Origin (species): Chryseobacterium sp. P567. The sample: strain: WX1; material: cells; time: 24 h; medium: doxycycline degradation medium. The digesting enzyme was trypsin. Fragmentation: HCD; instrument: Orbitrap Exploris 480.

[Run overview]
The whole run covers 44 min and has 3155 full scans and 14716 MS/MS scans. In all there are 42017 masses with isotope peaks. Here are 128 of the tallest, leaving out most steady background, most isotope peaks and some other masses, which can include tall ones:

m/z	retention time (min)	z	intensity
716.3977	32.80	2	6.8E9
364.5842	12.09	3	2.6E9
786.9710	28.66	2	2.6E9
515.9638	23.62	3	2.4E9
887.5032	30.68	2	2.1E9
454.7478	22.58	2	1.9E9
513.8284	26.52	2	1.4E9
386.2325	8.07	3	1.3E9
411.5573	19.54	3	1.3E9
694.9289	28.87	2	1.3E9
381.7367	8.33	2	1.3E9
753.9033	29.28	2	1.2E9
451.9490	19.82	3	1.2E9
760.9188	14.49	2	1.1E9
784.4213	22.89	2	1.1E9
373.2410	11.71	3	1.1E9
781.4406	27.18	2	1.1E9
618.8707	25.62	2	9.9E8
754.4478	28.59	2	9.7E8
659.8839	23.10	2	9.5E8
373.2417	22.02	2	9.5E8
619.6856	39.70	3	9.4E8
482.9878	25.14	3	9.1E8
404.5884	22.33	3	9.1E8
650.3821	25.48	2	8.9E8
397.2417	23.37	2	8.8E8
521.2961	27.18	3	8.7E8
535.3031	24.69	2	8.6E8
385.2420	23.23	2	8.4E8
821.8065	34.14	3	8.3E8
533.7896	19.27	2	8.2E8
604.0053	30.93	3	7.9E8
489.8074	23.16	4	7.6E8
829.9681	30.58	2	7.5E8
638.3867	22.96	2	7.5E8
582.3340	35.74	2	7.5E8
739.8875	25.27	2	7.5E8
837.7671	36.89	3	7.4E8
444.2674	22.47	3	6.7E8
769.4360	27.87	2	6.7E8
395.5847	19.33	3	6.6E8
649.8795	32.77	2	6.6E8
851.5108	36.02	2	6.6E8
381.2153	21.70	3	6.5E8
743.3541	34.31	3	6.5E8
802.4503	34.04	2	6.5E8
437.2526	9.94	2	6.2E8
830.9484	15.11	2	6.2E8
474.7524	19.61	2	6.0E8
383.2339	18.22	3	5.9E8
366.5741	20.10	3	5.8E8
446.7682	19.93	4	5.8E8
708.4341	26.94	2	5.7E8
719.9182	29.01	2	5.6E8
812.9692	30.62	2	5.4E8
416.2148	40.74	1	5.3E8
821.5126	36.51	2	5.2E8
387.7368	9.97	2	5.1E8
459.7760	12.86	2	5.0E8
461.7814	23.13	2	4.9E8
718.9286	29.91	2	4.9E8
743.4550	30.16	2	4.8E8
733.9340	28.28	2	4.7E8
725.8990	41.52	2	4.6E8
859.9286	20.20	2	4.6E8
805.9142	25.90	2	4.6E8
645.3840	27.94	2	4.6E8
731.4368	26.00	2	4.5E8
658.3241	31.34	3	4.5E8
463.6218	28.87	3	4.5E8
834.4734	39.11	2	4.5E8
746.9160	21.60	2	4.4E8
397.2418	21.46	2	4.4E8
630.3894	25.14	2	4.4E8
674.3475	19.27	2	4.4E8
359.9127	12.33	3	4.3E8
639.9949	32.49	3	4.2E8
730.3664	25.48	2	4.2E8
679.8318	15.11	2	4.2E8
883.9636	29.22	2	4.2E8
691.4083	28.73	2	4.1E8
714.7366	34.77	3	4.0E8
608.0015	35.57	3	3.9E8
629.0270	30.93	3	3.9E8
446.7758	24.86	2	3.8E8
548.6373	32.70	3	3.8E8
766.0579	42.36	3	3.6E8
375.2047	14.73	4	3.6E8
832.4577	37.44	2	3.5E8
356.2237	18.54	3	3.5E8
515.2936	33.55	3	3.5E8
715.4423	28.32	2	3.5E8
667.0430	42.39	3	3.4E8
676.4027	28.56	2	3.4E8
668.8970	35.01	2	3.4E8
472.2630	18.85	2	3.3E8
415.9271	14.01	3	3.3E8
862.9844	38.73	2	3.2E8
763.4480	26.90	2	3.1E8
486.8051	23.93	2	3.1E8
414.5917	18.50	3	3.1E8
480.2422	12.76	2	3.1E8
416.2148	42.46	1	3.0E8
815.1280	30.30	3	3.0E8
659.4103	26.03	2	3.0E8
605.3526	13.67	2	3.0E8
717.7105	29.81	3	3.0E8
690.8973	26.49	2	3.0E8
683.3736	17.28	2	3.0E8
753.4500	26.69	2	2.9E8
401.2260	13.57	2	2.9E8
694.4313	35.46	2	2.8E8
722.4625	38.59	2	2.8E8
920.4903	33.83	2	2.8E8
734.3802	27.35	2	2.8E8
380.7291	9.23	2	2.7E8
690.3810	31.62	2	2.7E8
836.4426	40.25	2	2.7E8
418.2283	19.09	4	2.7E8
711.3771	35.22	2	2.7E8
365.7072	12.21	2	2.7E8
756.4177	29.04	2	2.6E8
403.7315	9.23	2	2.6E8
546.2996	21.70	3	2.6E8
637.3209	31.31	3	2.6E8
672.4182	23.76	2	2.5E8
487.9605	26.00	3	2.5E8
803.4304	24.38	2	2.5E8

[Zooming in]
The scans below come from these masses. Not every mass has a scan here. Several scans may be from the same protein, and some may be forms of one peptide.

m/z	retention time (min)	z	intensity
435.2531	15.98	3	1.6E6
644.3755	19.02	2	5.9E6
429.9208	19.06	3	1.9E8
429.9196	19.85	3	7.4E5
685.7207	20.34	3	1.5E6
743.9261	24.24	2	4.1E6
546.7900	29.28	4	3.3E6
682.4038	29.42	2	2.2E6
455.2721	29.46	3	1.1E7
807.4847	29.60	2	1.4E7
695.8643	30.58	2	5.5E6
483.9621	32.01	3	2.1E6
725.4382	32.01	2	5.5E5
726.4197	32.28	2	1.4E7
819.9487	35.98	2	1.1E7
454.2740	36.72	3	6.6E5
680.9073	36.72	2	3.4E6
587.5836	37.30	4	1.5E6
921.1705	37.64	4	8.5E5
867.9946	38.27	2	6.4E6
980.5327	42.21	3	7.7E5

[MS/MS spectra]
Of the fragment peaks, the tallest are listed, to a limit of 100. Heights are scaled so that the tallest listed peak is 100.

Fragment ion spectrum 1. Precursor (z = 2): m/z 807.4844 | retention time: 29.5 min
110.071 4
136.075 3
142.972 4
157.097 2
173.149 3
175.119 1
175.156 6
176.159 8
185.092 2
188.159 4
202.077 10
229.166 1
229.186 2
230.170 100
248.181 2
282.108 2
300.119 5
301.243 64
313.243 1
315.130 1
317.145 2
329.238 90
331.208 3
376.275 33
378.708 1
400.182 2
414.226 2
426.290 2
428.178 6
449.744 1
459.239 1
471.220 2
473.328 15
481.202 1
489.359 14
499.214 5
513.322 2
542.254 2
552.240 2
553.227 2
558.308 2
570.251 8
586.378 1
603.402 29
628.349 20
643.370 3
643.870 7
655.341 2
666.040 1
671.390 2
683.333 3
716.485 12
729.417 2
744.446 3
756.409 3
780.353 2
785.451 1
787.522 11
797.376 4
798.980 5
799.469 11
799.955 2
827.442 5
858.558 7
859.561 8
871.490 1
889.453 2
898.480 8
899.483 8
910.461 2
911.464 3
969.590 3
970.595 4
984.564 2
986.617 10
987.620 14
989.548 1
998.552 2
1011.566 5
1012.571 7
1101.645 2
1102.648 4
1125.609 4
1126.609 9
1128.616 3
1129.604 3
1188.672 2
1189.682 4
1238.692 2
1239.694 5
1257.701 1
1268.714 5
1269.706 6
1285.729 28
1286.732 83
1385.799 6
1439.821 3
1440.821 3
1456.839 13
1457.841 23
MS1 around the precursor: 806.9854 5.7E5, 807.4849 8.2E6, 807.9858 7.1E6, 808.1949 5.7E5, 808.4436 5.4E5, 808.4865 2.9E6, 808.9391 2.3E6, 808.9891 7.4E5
Candidate: [TMT6plex]-VPSDQAAINIK[TMT6plex] - almost certain
From: Carboxypeptidase regulatory-like domain-containing protein (EU348_19340, A0A411DS73, Chryseobacterium indologenes)
Annotation: 230.17 -> tag ion, 329.24 -> b1+, 301.24 -> a1+, 376.28 -> y1+, 603.40 -> y3+, 1285.73 -> y10+, 628.35 -> b4+, 489.36 -> y2+, 716.49 -> y4+, 787.52 -> y5+, 986.62 -> y7+, 899.48 -> b7+ M+1, 898.48 -> b7+, 570.25 -> int PSDQAA, 858.56 -> y6+, 428.18 -> int PSDQ, 827.44 -> b6+, 499.21 -> int PSDQA, 300.12 -> int PSD, 1011.57 -> b8+, 1125.61 -> b9+, 756.41 -> b5+, 969.59 -> y7-NH3+, 643.37 -> y10++, 1238.69 -> b10+, 157.10 -> int PS-CO, 1188.67 -> y9+, 1101.65 -> y8+, 513.32 -> b3+, 426.29 -> b2+, 282.11 -> int PSD-H2O, 185.09 -> int PS, 315.13 -> int DQA, 586.38 -> y3-NH3+
Looks chimeric with: [TMT6plex]-NDVIVYDM[Oxidation]DSHAC[Carbamidomethyl]IVDGVR, charge 3, m/z 808.39; its peaks: 175.12 -> y1+, 331.21 -> y3+, 459.24 -> b2+, 558.31 -> b3+, 671.39 -> b4+, 889.45 -> y8+

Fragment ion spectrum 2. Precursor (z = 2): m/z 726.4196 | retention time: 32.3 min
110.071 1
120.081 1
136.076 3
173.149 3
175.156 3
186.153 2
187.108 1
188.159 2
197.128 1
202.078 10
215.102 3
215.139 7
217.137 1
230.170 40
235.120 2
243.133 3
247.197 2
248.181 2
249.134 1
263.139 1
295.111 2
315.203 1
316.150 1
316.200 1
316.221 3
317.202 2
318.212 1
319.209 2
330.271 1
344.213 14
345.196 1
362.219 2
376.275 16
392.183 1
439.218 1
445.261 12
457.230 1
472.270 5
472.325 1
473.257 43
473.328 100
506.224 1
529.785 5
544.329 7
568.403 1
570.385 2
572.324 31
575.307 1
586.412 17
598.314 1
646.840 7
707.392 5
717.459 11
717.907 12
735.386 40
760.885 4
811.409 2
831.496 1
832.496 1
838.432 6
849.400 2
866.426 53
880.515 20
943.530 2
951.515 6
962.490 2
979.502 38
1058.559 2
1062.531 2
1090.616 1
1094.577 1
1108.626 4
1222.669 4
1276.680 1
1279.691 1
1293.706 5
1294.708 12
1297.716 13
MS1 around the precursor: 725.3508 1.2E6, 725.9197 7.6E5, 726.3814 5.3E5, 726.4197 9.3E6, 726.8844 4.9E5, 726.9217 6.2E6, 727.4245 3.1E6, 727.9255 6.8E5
Candidate: [TMT6plex]-NEVYMLPK[TMT6plex] - almost certain
From: Adenosylhomocysteinase (ahcY, A0A411DIU6, Chryseobacterium indologenes)
Annotation: 473.33 -> y2+, 866.43 -> b5+, 473.26 -> b2+, 735.39 -> b4+, 230.17 -> tag ion, 979.50 -> b6+, 572.32 -> b3+, 880.52 -> y5+, 586.41 -> y3+, 376.28 -> y1+, 344.21 -> b1+, 717.91 -> prec-NH3++, 445.26 -> a2+, 717.46 -> y4+, 544.33 -> a3+, 838.43 -> a5+, 951.52 -> a6+, 707.39 -> a4+, 1108.63 -> y7+, 316.22 -> a1+, 136.08 -> Imm-Y, 849.40 -> b5-NH3+, 1058.56 -> b7-H2O+, 962.49 -> b6-NH3+, 295.11 -> int YM, 568.40 -> y3-H2O+, 392.18 -> int EVY, 263.14 -> int VY, 1090.62 -> y7-H2O+

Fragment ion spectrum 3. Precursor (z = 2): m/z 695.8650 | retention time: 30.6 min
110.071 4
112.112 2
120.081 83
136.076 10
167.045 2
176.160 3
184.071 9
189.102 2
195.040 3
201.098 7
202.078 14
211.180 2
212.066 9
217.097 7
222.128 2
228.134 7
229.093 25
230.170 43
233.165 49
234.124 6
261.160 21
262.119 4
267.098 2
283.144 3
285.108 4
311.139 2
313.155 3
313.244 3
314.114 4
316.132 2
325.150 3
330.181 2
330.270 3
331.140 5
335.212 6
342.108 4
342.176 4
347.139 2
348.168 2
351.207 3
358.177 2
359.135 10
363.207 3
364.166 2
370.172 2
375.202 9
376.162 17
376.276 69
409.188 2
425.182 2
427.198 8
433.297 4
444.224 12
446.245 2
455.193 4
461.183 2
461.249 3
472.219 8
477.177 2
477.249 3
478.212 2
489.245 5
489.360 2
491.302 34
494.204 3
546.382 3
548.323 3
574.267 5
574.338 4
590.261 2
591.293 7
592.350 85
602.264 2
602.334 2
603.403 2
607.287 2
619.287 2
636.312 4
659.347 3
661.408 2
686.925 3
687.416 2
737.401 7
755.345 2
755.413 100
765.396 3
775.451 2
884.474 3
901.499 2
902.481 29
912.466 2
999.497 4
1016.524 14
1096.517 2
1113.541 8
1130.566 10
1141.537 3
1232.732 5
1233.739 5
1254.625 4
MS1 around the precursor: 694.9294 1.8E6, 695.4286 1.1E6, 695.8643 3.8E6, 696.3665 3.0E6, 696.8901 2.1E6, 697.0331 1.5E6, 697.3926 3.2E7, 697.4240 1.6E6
Candidate: FLNNFYTDK[TMT6plex] - almost certain
From: a variant or close relative of Carboxypeptidase regulatory-like domain-containing protein (EU348_19340, A0A411DS73, Chryseobacterium indologenes)
Annotation: 755.41 -> y4+, 592.35 -> y3+, 120.08 -> Imm-F, 376.28 -> y1+, 233.17 -> a2+, 230.17 -> tag ion, 491.30 -> y2+, 902.48 -> y5+, 229.09 -> int NN, 261.16 -> b2+, 376.16 -> int NNF, 1016.52 -> y6+, 1130.57 -> y7+, 136.08 -> Imm-Y, 375.20 -> b3+, 1113.54 -> y7-NH3+, 472.22 -> b4-NH3+, 228.13 -> int LN, 737.40 -> y4-H2O+, 201.10 -> int NN-CO, 234.12 -> int NF-CO, 489.25 -> b4+, 342.18 -> int LNN, 574.34 -> y3-H2O+, 999.50 -> y6-NH3+, 262.12 -> int NF, 636.31 -> b5+, 884.47 -> y5-H2O+, 283.14 -> int FY-CO, 461.25 -> a4+, 311.14 -> int FY, 619.29 -> b5-NH3+, 358.18 -> b3-NH3+, 425.18 -> int NFY

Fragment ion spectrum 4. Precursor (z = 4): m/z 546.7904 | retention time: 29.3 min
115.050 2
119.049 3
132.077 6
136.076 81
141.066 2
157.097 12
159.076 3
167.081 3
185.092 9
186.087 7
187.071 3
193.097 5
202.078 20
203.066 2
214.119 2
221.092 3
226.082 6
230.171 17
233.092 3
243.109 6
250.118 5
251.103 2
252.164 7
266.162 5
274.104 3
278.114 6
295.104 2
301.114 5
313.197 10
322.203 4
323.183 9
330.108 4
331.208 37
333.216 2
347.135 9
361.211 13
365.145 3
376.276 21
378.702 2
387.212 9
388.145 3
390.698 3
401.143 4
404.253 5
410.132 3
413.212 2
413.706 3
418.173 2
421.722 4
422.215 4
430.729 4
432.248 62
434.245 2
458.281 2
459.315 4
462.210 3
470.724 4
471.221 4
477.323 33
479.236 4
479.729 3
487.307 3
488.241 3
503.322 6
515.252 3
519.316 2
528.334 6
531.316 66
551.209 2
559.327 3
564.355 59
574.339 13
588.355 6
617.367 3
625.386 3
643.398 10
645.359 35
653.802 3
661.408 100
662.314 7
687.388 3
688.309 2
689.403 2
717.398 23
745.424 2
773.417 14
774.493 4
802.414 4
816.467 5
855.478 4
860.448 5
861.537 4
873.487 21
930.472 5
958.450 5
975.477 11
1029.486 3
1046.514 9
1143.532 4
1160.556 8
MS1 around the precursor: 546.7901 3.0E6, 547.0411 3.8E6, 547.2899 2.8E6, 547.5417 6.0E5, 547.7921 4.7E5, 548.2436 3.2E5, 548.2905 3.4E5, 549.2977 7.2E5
Candidate: [TMT6plex]-MAVNQSDANYSLPSTK[TMT6plex] - almost certain
From: Histidine biosynthesis bifunctional protein HisB (hisB, A0A411DTS9, Chryseobacterium indologenes)
Annotation: 661.41 -> y4+, 136.08 -> Imm-Y, 531.32 -> b3+, 432.25 -> b2+, 564.36 -> y3+, 331.21 -> y4++, 645.36 -> b4+, 477.32 -> y2+, 376.28 -> y1+, 230.17 -> tag ion, 773.42 -> b5+, 361.21 -> b1+, 157.10 -> int PS-CO, 975.48 -> b7+, 643.40 -> y4-H2O+, 347.14 -> int NYS-H2O, 1046.51 -> b8+, 185.09 -> int PS, 1160.56 -> b9+, 186.09 -> int AN, 278.11 -> int NY, 243.11 -> int NQ, 503.32 -> a3+, 301.11 -> int DAN, 404.25 -> a2+, 860.45 -> b6+, 958.45 -> b7-NH3+, 250.12 -> int NY-CO, 459.32 -> y2-H2O+, 1143.53 -> b9-NH3+, 322.20 -> y4-H2O++, 774.49 -> y5+, 159.08 -> int DA-CO, 274.10 -> int SDA, 187.07 -> int DA, 1029.49 -> b8-NH3+, 233.09 -> int YS-H2O, 167.08 -> int PS-H2O, 388.15 -> int SDAN, 617.37 -> a4+, 365.15 -> int NYS, 745.42 -> a5+, 214.12 -> int VN, 333.22 -> a1+, 413.21 -> int AVNQ, 203.07 -> int SD, 251.10 -> int YS

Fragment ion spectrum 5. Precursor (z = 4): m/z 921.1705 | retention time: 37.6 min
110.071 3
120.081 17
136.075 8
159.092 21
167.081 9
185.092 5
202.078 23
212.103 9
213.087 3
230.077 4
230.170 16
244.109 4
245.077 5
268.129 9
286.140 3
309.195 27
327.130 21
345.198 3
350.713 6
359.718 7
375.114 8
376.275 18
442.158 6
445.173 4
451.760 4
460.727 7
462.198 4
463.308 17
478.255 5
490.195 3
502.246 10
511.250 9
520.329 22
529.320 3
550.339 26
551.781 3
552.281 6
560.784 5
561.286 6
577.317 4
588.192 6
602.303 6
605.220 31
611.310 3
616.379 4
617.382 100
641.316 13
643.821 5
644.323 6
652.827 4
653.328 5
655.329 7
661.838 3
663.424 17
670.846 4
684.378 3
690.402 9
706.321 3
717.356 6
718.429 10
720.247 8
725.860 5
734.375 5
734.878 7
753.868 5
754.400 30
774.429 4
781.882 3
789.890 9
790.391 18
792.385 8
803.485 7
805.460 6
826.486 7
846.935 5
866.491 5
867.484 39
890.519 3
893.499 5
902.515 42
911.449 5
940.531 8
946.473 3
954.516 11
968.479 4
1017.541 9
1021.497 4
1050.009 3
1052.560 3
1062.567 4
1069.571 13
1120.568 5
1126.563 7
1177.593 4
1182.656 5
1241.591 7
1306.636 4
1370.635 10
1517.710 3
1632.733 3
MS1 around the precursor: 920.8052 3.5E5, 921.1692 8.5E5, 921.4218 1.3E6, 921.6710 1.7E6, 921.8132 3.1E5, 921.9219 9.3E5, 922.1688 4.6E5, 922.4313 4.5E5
Candidate: [TMT6plex]-TM[Oxidation]YIISGDDEFDGGGWADPNDYDPSTPGSK[TMT6plex] - almost certain
From: OmpA family protein (EU348_05915, A0A411DK75, Chryseobacterium indologenes)
Annotation: 617.38 -> y4+, 902.52 -> y7+, 867.48 -> b5+, 605.22 -> int PNDYD, 754.40 -> b4+, 309.20 -> y4++, 520.33 -> y3+, 159.09 -> Imm-W, 327.13 -> int DPN, 376.28 -> y1+, 463.31 -> y2+, 120.08 -> Imm-F, 230.17 -> tag ion, 641.32 -> b3+, 954.52 -> b6+, 1370.64 -> b10+, 718.43 -> y5+, 167.08 -> int PS-H2O, 212.10 -> int PN, 268.13 -> int PST-H2O, 1017.54 -> y8+, 690.40 -> b4-CH4SO+, 136.08 -> Imm-Y, 375.11 -> int SGDD, 1241.59 -> b9+, 803.49 -> b5-CH4SO+, 359.72 -> y5++, 1126.56 -> b8+, 442.16 -> int DPND, 350.71 -> y5-H2O++, 805.46 -> y6+, 245.08 -> int DE, 478.26 -> b2+, 185.09 -> int PS, 753.87 -> y12++, 230.08 -> int ND, 1306.64 -> b10-CH4SO+, 451.76 -> y7++, 1062.57 -> b8-CH4SO+, 577.32 -> b3-CH4SO+, 1177.59 -> b9-CH4SO+, 244.11 -> int GW, 490.20 -> int PNDY, 1632.73 -> b12+, 213.09 -> int DP, 890.52 -> b6-CH4SO+, 286.14 -> int PST, 1517.71 -> b11+

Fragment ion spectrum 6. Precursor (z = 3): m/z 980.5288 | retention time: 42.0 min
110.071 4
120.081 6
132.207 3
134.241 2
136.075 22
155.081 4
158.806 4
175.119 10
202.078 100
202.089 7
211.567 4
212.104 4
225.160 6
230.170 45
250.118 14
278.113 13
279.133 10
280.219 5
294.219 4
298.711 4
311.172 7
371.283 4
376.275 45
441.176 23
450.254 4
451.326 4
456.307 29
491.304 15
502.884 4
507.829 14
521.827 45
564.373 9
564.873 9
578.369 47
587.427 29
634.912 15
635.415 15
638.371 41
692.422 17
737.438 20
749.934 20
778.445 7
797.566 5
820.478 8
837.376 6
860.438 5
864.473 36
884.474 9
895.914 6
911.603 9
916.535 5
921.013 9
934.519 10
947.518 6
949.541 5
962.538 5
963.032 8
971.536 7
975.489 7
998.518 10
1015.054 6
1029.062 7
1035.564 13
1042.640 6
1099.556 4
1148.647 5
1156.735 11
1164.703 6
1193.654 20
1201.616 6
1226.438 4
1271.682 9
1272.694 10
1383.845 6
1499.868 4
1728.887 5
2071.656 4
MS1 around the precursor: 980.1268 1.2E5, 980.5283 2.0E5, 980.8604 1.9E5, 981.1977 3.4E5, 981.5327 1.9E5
Candidate: [TMT6plex]-K[TMT6plex]PLNMILDDGGDLTNM[Oxidation]VFDK[TMT6plex] - almost certain
From: Adenosylhomocysteinase (ahcY, A0A411DIU6, Chryseobacterium indologenes)
Annotation: 578.37 -> b6++, 230.17 -> tag ion, 376.28 -> y1+, 521.83 -> b5++, 638.37 -> y3+, 864.47 -> b12++, 456.31 -> b4++, 587.43 -> b1+, 737.44 -> y4+, 749.93 -> b9++, 692.42 -> b8++, 635.42 -> b7++ M+1, 491.30 -> y2+, 634.91 -> b7++, 1035.56 -> y7-CH4SO+, 934.52 -> y6-CH4SO+, 998.52 -> y6+, 921.01 -> b13++, 911.60 -> b4+, 884.47 -> y5+, 963.03 -> b14-NH3++, 820.48 -> y5-CH4SO+, 971.54 -> b14++, 778.45 -> b10++, 311.17 -> y3-NH3++, 120.08 -> Imm-F, 1042.64 -> b5+, 1383.85 -> b8+, 797.57 -> b3+, 962.54 -> b14-H2O++, 1148.65 -> y8-CH4SO+, 294.22 -> b1++, 1099.56 -> y7+

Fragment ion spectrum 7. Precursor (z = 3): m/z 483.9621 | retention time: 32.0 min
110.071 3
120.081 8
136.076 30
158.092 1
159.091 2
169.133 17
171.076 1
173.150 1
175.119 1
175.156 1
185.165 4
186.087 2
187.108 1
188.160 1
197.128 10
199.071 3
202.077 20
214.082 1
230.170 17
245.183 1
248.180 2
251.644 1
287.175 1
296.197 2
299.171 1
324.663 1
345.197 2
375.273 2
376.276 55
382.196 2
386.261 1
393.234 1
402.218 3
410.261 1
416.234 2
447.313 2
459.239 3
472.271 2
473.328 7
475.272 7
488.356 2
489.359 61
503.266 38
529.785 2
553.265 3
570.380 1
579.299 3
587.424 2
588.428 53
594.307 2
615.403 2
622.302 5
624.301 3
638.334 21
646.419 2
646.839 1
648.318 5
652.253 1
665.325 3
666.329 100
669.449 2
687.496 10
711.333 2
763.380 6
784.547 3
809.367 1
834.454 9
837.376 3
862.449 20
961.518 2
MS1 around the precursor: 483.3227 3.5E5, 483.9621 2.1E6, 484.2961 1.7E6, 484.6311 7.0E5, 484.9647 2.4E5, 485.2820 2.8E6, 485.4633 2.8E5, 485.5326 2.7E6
Candidate: [TMT6plex]-DASYPVVLK[TMT6plex] - highly likely or [TMT6plex]-DGTYPVVLK[TMT6plex] - less likely
Annotation (top candidate): 666.33 -> b4+, 489.36 -> y2+, 376.28 -> y1+, 588.43 -> y3+, 503.27 -> b3+, 136.08 -> Imm-Y, 638.33 -> a4+, 862.45 -> b6+, 169.13 -> int PV-CO, 230.17 -> tag ion, 687.50 -> y4+, 197.13 -> int PV, 834.45 -> a6+, 475.27 -> a3+, 763.38 -> b5+, 648.32 -> b4-H2O+, 784.55 -> y5+, 961.52 -> b7+, 345.20 -> b1+, 296.20 -> int PVV, 416.23 -> b2+, 245.18 -> y2++

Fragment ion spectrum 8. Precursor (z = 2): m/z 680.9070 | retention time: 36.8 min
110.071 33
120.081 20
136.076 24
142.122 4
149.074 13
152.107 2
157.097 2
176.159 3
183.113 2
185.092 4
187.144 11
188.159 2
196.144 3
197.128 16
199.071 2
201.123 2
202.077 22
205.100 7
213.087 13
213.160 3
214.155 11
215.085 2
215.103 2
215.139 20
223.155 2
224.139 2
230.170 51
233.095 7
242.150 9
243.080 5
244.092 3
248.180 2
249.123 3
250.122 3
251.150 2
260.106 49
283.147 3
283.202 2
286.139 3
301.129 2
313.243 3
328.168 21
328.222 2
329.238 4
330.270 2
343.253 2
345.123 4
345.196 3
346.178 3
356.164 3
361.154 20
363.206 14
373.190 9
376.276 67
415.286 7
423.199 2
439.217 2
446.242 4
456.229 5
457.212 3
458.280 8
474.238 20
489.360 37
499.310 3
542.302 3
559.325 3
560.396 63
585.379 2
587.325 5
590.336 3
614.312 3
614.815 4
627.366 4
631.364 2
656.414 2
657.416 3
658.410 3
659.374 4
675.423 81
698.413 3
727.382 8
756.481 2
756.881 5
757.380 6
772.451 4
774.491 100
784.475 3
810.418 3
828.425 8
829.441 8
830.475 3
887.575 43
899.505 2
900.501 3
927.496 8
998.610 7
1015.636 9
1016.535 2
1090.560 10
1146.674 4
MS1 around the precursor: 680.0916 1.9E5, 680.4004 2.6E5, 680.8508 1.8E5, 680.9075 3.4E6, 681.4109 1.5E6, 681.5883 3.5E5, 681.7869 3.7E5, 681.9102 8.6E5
Candidate: LTMQIVDALK[TMT6plex] - almost certain
From: GTP cyclohydrolase 1 (folE, A0A0N0IVD2, Chryseobacterium indologenes)
Annotation: 774.49 -> y5+, 675.42 -> y4+, 376.28 -> y1+, 560.40 -> y3+, 230.17 -> tag ion, 260.11 -> int MQ, 887.58 -> y6+, 489.36 -> y2+, 328.17 -> b3-H2O+, 361.15 -> int TMQ, 215.14 -> b2+, 474.24 -> b4+, 197.13 -> b2-H2O+, 187.14 -> a2+, 214.16 -> int QI-CO, 373.19 -> int MQI, 1015.64 -> y7+, 242.15 -> int QI, 205.10 -> int TM-CO, 998.61 -> y7-NH3+, 233.10 -> int TM, 456.23 -> b4-H2O+, 587.33 -> b5+, 1146.67 -> y8+, 446.24 -> a4+, 657.42 -> y4-H2O+, 213.16 -> int IV, 286.14 -> int VDA, 559.33 -> a5+, 457.21 -> b4-NH3+, 346.18 -> b3+, 215.09 -> int TM-H2O, 756.48 -> y5-H2O+, 215.10 -> int VD

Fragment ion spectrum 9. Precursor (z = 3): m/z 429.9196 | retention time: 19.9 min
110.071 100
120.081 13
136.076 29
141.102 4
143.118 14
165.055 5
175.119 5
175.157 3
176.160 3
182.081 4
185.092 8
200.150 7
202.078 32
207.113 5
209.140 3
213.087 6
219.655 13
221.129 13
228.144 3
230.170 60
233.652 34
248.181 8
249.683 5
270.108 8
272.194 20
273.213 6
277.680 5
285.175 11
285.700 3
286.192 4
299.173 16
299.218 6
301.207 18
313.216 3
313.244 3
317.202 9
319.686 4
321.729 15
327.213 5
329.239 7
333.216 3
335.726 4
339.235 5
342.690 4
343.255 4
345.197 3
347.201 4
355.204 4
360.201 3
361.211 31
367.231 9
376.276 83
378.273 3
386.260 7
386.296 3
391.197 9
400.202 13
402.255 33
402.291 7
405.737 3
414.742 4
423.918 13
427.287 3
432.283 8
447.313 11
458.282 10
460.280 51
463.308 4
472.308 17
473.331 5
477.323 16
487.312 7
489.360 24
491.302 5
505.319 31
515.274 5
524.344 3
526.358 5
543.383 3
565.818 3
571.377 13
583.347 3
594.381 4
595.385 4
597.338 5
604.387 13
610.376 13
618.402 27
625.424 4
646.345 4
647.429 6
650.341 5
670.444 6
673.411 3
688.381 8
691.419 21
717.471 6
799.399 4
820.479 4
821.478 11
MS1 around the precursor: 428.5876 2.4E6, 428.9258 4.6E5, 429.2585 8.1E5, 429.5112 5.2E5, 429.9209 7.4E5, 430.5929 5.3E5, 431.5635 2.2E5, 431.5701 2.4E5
Candidate: [TMT6plex]-MVHSDLK[TMT6plex] - almost certain
From: OmpA family protein (EU348_05915, A0A411DK75, Chryseobacterium indologenes)
Annotation: 110.07 -> Imm-H, 376.28 -> y1+, 230.17 -> tag ion, 460.28 -> b2+, 361.21 -> b1+, 489.36 -> y2+, 691.42 -> y4+, 299.17 -> b3++, 400.20 -> b5++, 423.92 -> prec-H2O+++, 604.39 -> y3+, 391.20 -> b5-H2O++, 432.28 -> a2+, 597.34 -> b3+, 342.69 -> b4++, 414.74 -> y5++, 799.40 -> b5+, 333.22 -> a1+, 405.74 -> y5-H2O++, 673.41 -> y4-H2O+

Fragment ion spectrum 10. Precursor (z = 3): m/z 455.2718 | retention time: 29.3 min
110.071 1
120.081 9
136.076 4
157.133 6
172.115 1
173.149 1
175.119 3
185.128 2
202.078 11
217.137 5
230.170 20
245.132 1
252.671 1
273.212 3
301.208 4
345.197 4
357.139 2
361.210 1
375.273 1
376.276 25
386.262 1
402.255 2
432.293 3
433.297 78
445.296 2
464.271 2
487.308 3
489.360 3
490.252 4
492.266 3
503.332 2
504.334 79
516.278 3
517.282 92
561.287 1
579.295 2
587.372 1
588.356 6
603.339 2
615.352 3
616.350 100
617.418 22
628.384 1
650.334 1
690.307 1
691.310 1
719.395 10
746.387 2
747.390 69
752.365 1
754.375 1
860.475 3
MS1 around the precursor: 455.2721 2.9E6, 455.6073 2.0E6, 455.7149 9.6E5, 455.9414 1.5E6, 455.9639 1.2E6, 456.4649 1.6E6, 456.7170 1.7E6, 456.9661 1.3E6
Candidate: [TMT6plex]-ATDVMLAGK[TMT6plex] - almost certain
From: Adenosylhomocysteinase (ahcY, A0A411DIU6, Chryseobacterium indologenes)
Annotation: 616.35 -> b4+, 517.28 -> b3+, 504.33 -> y3+, 433.30 -> y2+, 747.39 -> b5+, 376.28 -> y1+, 617.42 -> y4+, 230.17 -> tag ion, 719.40 -> a5+, 588.36 -> a4+, 157.13 -> int LA-CO, 217.14 -> int ML-CO, 301.21 -> b1+, 860.48 -> b6+, 273.21 -> a1+, 487.31 -> y3-NH3+, 185.13 -> int LA, 402.26 -> b2+, 245.13 -> int ML, 252.67 -> y3++

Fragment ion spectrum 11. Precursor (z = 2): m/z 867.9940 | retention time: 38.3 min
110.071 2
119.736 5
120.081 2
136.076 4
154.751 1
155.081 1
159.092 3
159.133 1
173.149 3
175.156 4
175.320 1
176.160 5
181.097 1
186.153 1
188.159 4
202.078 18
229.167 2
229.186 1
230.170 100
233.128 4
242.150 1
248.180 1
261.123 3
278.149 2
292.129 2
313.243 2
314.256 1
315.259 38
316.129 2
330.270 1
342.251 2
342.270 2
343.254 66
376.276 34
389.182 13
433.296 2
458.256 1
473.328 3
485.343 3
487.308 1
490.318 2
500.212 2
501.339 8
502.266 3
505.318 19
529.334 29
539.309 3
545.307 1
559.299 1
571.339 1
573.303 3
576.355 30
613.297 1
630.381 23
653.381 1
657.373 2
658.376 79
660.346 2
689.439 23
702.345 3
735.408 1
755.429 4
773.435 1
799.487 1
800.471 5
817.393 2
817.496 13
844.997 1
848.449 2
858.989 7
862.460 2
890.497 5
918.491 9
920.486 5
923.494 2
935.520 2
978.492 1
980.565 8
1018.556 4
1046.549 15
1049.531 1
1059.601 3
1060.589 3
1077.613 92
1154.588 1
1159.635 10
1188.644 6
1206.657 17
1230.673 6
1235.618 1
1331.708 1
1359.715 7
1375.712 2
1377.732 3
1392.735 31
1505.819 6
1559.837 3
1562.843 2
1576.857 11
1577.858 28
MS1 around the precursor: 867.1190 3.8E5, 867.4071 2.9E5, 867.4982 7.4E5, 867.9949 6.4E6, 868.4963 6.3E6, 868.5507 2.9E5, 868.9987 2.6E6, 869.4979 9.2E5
Candidate: [TMT6plex]-IWEPYQLAEK[TMT6plex] - almost certain
From: Glycosyl transferase family 1 (EU348_03915, A0A411DJ33, Chryseobacterium indologenes)
Annotation: 230.17 -> tag ion, 1077.61 -> y7+, 658.38 -> b3+, 343.25 -> b1+, 315.26 -> a1+, 376.28 -> y1+, 1392.74 -> y9+, 576.36 -> y3+, 529.33 -> b2+, 689.44 -> y4+, 630.38 -> a3+, 505.32 -> y2+, 1206.66 -> y8+, 1046.55 -> b6+, 389.18 -> int PYQ, 817.50 -> y5+, 1159.64 -> b7+, 918.49 -> b5+, 501.34 -> a2+, 980.57 -> y6+, 1359.72 -> b9+, 858.99 -> prec-H2O++, 1230.67 -> b8+, 1188.64 -> y8-H2O+, 800.47 -> y5-NH3+, 890.50 -> a5+, 755.43 -> b4+, 136.08 -> Imm-Y, 1018.56 -> a6+, 233.13 -> int PY-CO, 159.09 -> Imm-W, 261.12 -> int PY, 502.27 -> int PYQL, 573.30 -> int PYQLA, 702.35 -> int PYQLAE, 1060.59 -> y7-NH3+, 1059.60 -> y7-H2O+, 539.31 -> y7++, 1375.71 -> y9-NH3+, 292.13 -> int YQ, 316.13 -> int WE, 487.31 -> y2-H2O+, 799.49 -> y5-H2O+, 242.15 -> int QL

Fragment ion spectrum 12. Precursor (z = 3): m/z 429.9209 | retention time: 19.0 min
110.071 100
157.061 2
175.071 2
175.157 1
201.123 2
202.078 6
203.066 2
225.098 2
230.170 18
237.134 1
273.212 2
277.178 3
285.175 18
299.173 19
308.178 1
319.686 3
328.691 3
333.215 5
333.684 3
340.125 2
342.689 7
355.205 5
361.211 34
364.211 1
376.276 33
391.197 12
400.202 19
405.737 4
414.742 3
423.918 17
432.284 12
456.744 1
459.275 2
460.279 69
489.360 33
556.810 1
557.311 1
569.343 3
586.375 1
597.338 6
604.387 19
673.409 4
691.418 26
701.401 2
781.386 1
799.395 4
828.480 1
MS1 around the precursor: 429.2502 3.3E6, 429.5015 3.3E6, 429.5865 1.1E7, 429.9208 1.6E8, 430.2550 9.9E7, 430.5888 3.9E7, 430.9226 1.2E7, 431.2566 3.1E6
The same precursor as scan 9. The peaks in common include that scan's b4++, b5+, b5++, y1+, y2+, y3+, y4+ and y5++.
Candidate: [TMT6plex]-MVHSDLK[TMT6plex] - almost certain
From: OmpA family protein (EU348_05915, A0A411DK75, Chryseobacterium indologenes)
Annotation: 110.07 -> Imm-H, 460.28 -> b2+, 361.21 -> b1+, 376.28 -> y1+, 489.36 -> y2+, 691.42 -> y4+, 400.20 -> b5++, 604.39 -> y3+, 299.17 -> b3++, 230.17 -> tag ion, 423.92 -> prec-H2O+++, 432.28 -> a2+, 391.20 -> b5-H2O++, 342.69 -> b4++, 597.34 -> b3+, 333.22 -> a1+, 405.74 -> y5-H2O++, 673.41 -> y4-H2O+, 799.40 -> b5+, 414.74 -> y5++, 569.34 -> a3+, 333.68 -> b4-H2O++, 203.07 -> int SD, 340.13 -> int HSD, 225.10 -> int HS, 175.07 -> int SD-CO, 781.39 -> b5-H2O+, 456.74 -> b6++, 586.38 -> y3-H2O+, 237.13 -> int VH, 828.48 -> y5+

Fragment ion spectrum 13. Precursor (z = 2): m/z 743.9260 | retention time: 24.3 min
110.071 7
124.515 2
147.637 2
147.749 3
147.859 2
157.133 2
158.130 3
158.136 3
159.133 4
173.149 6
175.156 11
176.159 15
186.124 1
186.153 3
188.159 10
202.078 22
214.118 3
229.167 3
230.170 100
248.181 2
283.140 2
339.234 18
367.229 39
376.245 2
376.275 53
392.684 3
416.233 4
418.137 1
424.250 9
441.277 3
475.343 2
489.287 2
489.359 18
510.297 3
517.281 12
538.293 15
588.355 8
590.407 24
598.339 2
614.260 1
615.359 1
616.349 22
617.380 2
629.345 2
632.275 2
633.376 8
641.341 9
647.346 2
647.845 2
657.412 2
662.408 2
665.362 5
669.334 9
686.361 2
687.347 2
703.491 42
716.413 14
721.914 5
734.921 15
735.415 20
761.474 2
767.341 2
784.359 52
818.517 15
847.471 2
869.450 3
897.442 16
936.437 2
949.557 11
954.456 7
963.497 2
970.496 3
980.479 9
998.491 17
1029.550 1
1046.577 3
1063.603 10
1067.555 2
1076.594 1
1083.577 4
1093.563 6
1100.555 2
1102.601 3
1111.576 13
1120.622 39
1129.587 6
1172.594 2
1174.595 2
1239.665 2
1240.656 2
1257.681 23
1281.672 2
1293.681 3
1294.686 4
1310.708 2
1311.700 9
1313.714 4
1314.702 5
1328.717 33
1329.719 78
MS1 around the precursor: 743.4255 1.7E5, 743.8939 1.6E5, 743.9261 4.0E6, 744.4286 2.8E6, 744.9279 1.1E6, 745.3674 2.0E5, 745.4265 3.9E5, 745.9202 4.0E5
Candidate: [TMT6plex]-HGNMDLTIK[TMT6plex] - almost certain
From: Histidine biosynthesis bifunctional protein HisB (hisB, A0A411DTS9, Chryseobacterium indologenes)
Annotation: 230.17 -> tag ion, 376.28 -> y1+, 784.36 -> b5+, 703.49 -> y4+, 1120.62 -> y8+, 367.23 -> b1+, 590.41 -> y3+, 735.42 -> prec-NH3++, 489.36 -> y2+, 339.23 -> a1+, 998.49 -> b7+, 897.44 -> b6+, 818.52 -> y5+, 734.92 -> prec-H2O++, 538.29 -> b3+, 1111.58 -> b8+, 949.56 -> y6+, 1063.60 -> y7+, 980.48 -> b7-H2O+, 641.34 -> a4+, 424.25 -> b2+, 669.33 -> b4+, 110.07 -> Imm-H, 1093.56 -> b8-H2O+, 1083.58 -> a8+, 510.30 -> a3+, 392.68 -> b5++, 970.50 -> a7+, 869.45 -> a6+, 1102.60 -> y8-H2O+, 1046.58 -> y7-NH3+, 767.34 -> b5-NH3+, 418.14 -> int GNMD

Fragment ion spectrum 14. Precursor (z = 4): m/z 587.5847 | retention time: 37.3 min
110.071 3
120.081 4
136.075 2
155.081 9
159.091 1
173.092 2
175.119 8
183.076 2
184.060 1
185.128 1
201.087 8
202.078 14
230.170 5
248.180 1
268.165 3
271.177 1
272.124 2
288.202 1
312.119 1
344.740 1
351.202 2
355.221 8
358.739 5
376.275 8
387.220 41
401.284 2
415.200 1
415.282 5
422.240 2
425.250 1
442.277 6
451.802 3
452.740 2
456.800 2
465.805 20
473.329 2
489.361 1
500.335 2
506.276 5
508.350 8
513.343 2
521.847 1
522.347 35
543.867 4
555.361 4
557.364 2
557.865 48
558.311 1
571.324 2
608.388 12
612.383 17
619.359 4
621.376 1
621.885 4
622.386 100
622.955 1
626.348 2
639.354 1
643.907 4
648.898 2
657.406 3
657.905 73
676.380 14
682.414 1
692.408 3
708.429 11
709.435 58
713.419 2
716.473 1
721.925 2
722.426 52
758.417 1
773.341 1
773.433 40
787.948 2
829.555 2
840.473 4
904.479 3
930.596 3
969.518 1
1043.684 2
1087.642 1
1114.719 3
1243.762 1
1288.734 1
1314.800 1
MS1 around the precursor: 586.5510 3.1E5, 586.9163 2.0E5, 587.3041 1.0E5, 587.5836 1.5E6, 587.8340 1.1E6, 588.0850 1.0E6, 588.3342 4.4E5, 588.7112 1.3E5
Candidate: [TMT6plex]-K[TMT6plex]EITLAEAEMPGLMSIR - more likely than not or [TMT6plex]-K[TMT6plex]EITLAEAEMPGLM[Oxidation]AIR - less likely
From: a variant or close relative of Adenosylhomocysteinase (ahcY, A0A411DIU6, Chryseobacterium indologenes), if the peptide is right
Annotation (top candidate): 622.39 -> b7++, 657.91 -> b8++, 722.43 -> b9++, 557.87 -> b6++, 387.22 -> y7++, 773.43 -> y7+, 522.35 -> b5++, 465.81 -> b4++, 676.38 -> y6+, 155.08 -> int PG, 201.09 -> int AE, 175.12 -> y1+, 358.74 -> b2++, 506.28 -> y4+, 230.17 -> tag ion, 415.28 -> b3++, 619.36 -> y5+, 1114.72 -> b6+, 268.17 -> int PGL, 930.60 -> b4+, 904.48 -> y8+, 513.34 -> b5-H2O++, 648.90 -> b8-H2O++, 456.80 -> b4-H2O++, 173.09 -> int AE-CO, 452.74 -> y8++, 1043.68 -> b5+, 272.12 -> int AEA, 829.56 -> b3+, 713.42 -> b9-H2O++, 787.95 -> b10++, 183.08 -> int AE-H2O, 1243.76 -> b7+, 1314.80 -> b8+, 288.20 -> y2+, 271.18 -> y2-NH3+, 185.13 -> int LA, 716.47 -> b2+

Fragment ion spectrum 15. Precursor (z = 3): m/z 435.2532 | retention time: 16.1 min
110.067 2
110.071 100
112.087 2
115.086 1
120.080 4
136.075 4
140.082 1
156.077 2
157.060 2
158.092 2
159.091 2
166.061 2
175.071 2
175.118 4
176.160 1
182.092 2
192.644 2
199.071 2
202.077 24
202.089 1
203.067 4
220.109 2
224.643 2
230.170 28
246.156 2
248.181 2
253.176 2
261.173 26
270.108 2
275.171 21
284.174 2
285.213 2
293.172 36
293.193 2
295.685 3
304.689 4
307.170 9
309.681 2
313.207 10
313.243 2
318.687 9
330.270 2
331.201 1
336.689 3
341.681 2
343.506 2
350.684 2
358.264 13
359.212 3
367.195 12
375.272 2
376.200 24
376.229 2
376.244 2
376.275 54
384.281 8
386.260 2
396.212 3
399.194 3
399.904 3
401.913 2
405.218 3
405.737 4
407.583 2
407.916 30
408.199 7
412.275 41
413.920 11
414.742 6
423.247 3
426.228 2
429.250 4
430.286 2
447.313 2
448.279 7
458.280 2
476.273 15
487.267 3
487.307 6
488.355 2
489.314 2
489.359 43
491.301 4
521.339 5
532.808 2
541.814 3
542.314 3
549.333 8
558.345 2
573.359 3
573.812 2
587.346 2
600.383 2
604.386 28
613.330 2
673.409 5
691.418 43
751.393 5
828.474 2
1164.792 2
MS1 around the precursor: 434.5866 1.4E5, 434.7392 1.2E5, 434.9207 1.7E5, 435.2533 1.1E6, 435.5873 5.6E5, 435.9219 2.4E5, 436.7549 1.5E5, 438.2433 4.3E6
Compared with scan 12, this peptide measures about 16.00 Da heavier. Shared peaks include scan 12's y1+, y2+, y3+, y4+, y5+ and y5++. Moved by the same mass, divided by the ion's charge: that scan's b2+ to 476.27, b3+ to 613.33, b3++ to 307.17, b4++ to 350.68, b5++ to 408.20.
Candidate: [TMT6plex]-M[Oxidation]VHSDLK[TMT6plex] - highly likely
From: OmpA family protein (EU348_05915, A0A411DK75, Chryseobacterium indologenes)
Annotation: 110.07 -> Imm-H, 376.28 -> y1+, 691.42 -> y4+, 489.36 -> y2+, 412.28 -> b2-CH4SO+, 230.17 -> tag ion, 604.39 -> y3+, 476.27 -> b2+, 358.26 -> y1-H2O+, 413.92 -> prec-CH4SO+++, 307.17 -> b3++, 549.33 -> b3-CH4SO+, 408.20 -> b5++, 448.28 -> a2+, 414.74 -> y5++, 673.41 -> y4-H2O+, 751.39 -> b5-CH4SO+, 203.07 -> int SD, 429.25 -> prec-H2O+++, 405.74 -> y5-H2O++, 399.19 -> b5-H2O++, 175.07 -> int SD-CO, 350.68 -> b4++, 341.68 -> b4-H2O++, 613.33 -> b3+, 828.47 -> y5+

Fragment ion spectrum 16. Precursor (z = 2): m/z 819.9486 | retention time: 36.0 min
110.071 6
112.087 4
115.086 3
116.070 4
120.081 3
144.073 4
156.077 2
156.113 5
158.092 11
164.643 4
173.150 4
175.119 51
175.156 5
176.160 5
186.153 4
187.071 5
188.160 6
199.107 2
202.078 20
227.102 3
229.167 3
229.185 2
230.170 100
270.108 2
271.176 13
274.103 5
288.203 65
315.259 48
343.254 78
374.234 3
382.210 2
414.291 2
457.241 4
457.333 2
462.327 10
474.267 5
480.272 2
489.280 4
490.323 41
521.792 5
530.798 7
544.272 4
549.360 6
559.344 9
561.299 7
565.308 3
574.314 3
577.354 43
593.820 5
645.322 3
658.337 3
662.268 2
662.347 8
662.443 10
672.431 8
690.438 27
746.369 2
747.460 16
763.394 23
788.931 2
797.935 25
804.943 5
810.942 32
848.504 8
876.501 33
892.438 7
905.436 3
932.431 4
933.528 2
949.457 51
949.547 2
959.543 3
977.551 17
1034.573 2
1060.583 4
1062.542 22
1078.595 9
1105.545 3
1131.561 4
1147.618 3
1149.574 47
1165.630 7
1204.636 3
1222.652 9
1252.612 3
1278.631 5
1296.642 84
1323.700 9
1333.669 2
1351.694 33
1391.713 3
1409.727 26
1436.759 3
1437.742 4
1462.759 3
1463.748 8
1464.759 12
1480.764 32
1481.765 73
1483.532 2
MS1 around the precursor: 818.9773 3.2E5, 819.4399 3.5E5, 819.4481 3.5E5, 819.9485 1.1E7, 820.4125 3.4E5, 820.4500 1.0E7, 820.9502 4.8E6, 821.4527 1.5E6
Candidate: [TMT6plex]-LFSIGETTSGELR - about even or [TMT6plex]-IFSIGETTSGELR - about even
From: Uroporphyrinogen-III synthase (EU348_18140, A0A411DRJ2, Chryseobacterium indologenes)
Annotation (top candidate): 230.17 -> tag ion, 1296.64 -> y12+, 343.25 -> b1+, 288.20 -> y2+, 175.12 -> y1+, 949.46 -> y9+, 315.26 -> a1+, 1149.57 -> y11+, 577.35 -> b3+, 490.32 -> b2+, 876.50 -> b6+, 1351.69 -> b11+, 810.94 -> prec-H2O++, 690.44 -> b4+, 763.39 -> y7+, 1062.54 -> y10+, 977.55 -> b7+, 747.46 -> b5+, 271.18 -> y2-NH3+, 158.09 -> y1-NH3+, 662.44 -> a4+, 462.33 -> a2+, 1323.70 -> a11+, 1222.65 -> b10+, 559.34 -> b3-H2O+, 1078.60 -> b8+, 672.43 -> b4-H2O+, 848.50 -> a6+, 662.35 -> y6+, 561.30 -> y5+, 892.44 -> y8+, 1165.63 -> b9+, 549.36 -> a3+, 274.10 -> int SGE, 474.27 -> y4+, 1278.63 -> y12-H2O+, 187.07 -> int GE, 1060.58 -> b8-H2O+, 544.27 -> y5-NH3+, 932.43 -> y9-NH3+, 1131.56 -> y11-H2O+, 457.24 -> y4-NH3+, 112.09 -> Imm-R-NH3, 1147.62 -> b9-H2O+, 1204.64 -> b10-H2O+, 959.54 -> b7-H2O+, 645.32 -> y6-NH3+, 120.08 -> Imm-F, 746.37 -> y7-NH3+

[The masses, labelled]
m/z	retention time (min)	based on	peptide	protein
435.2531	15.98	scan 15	[TMT6plex]-M[Oxidation]VHSDLK[TMT6plex]	OmpA family protein (A0A411DK75)
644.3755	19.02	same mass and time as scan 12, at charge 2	[TMT6plex]-MVHSDLK[TMT6plex]	OmpA family protein (A0A411DK75)
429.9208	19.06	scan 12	[TMT6plex]-MVHSDLK[TMT6plex]	OmpA family protein (A0A411DK75)
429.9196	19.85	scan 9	[TMT6plex]-MVHSDLK[TMT6plex]	OmpA family protein (A0A411DK75)
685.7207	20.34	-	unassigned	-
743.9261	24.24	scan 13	[TMT6plex]-HGNMDLTIK[TMT6plex]	hisB
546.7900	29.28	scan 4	[TMT6plex]-MAVNQSDANYSLPSTK[TMT6plex]	hisB
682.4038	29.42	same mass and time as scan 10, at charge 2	[TMT6plex]-ATDVMLAGK[TMT6plex]	ahcY
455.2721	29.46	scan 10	[TMT6plex]-ATDVMLAGK[TMT6plex]	ahcY
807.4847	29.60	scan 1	[TMT6plex]-VPSDQAAINIK[TMT6plex]	Carboxypeptidase regulatory-like domain-containing protein (A0A411DS73)
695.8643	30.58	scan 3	FLNNFYTDK[TMT6plex]	a variant or close relative of Carboxypeptidase regulatory-like domain-containing protein (A0A411DS73)
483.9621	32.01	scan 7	[TMT6plex]-DASYPVVLK[TMT6plex]	-
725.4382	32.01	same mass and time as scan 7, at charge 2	[TMT6plex]-DASYPVVLK[TMT6plex]	-
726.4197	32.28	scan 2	[TMT6plex]-NEVYMLPK[TMT6plex]	ahcY
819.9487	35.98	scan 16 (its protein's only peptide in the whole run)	[TMT6plex]-LFSIGETTSGELR (I or L uncertain)	Uroporphyrinogen-III synthase (A0A411DRJ2) (rests on one peptide)
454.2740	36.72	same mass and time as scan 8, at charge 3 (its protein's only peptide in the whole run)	LTMQIVDALK[TMT6plex]	folE (rests on one peptide)
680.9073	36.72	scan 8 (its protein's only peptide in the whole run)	LTMQIVDALK[TMT6plex]	folE (rests on one peptide)
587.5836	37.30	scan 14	[TMT6plex]-K[TMT6plex]EITLAEAEMPGLMSIR (uncertain)	a variant or close relative of ahcY, if the peptide is right
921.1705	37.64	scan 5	[TMT6plex]-TM[Oxidation]YIISGDDEFDGGGWADPNDYDPSTPGSK[TMT6plex]	OmpA family protein (A0A411DK75)
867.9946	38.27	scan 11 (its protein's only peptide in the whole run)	[TMT6plex]-IWEPYQLAEK[TMT6plex]	Glycosyl transferase family 1 (A0A411DJ33) (rests on one peptide)
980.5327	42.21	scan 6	[TMT6plex]-K[TMT6plex]PLNMILDDGGDLTNM[Oxidation]VFDK[TMT6plex]	ahcY

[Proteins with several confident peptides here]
- Scans 1 and 3: 2 peptides of Carboxypeptidase regulatory-like domain-containing protein (EU348_19340, A0A411DS73, Chryseobacterium indologenes) or of its close relatives.
- Scans 2, 6 and 10: 3 peptides of Adenosylhomocysteinase (ahcY, A0A411DIU6, Chryseobacterium indologenes). These scans cover residues 128-147, 211-219 and 386-393 of its 437 residues. Scan 14 may belong here too.
- Scans 4 and 13: 2 peptides of Histidine biosynthesis bifunctional protein HisB (hisB, A0A411DTS9, Chryseobacterium indologenes). These scans cover residues 218-226 and 346-361 of its 364 residues.
- Scans 5, 9, 12 and 15: 2 peptides of OmpA family protein (EU348_05915, A0A411DK75, Chryseobacterium indologenes). These scans cover residues 66-72 and 224-253 of its 371 residues.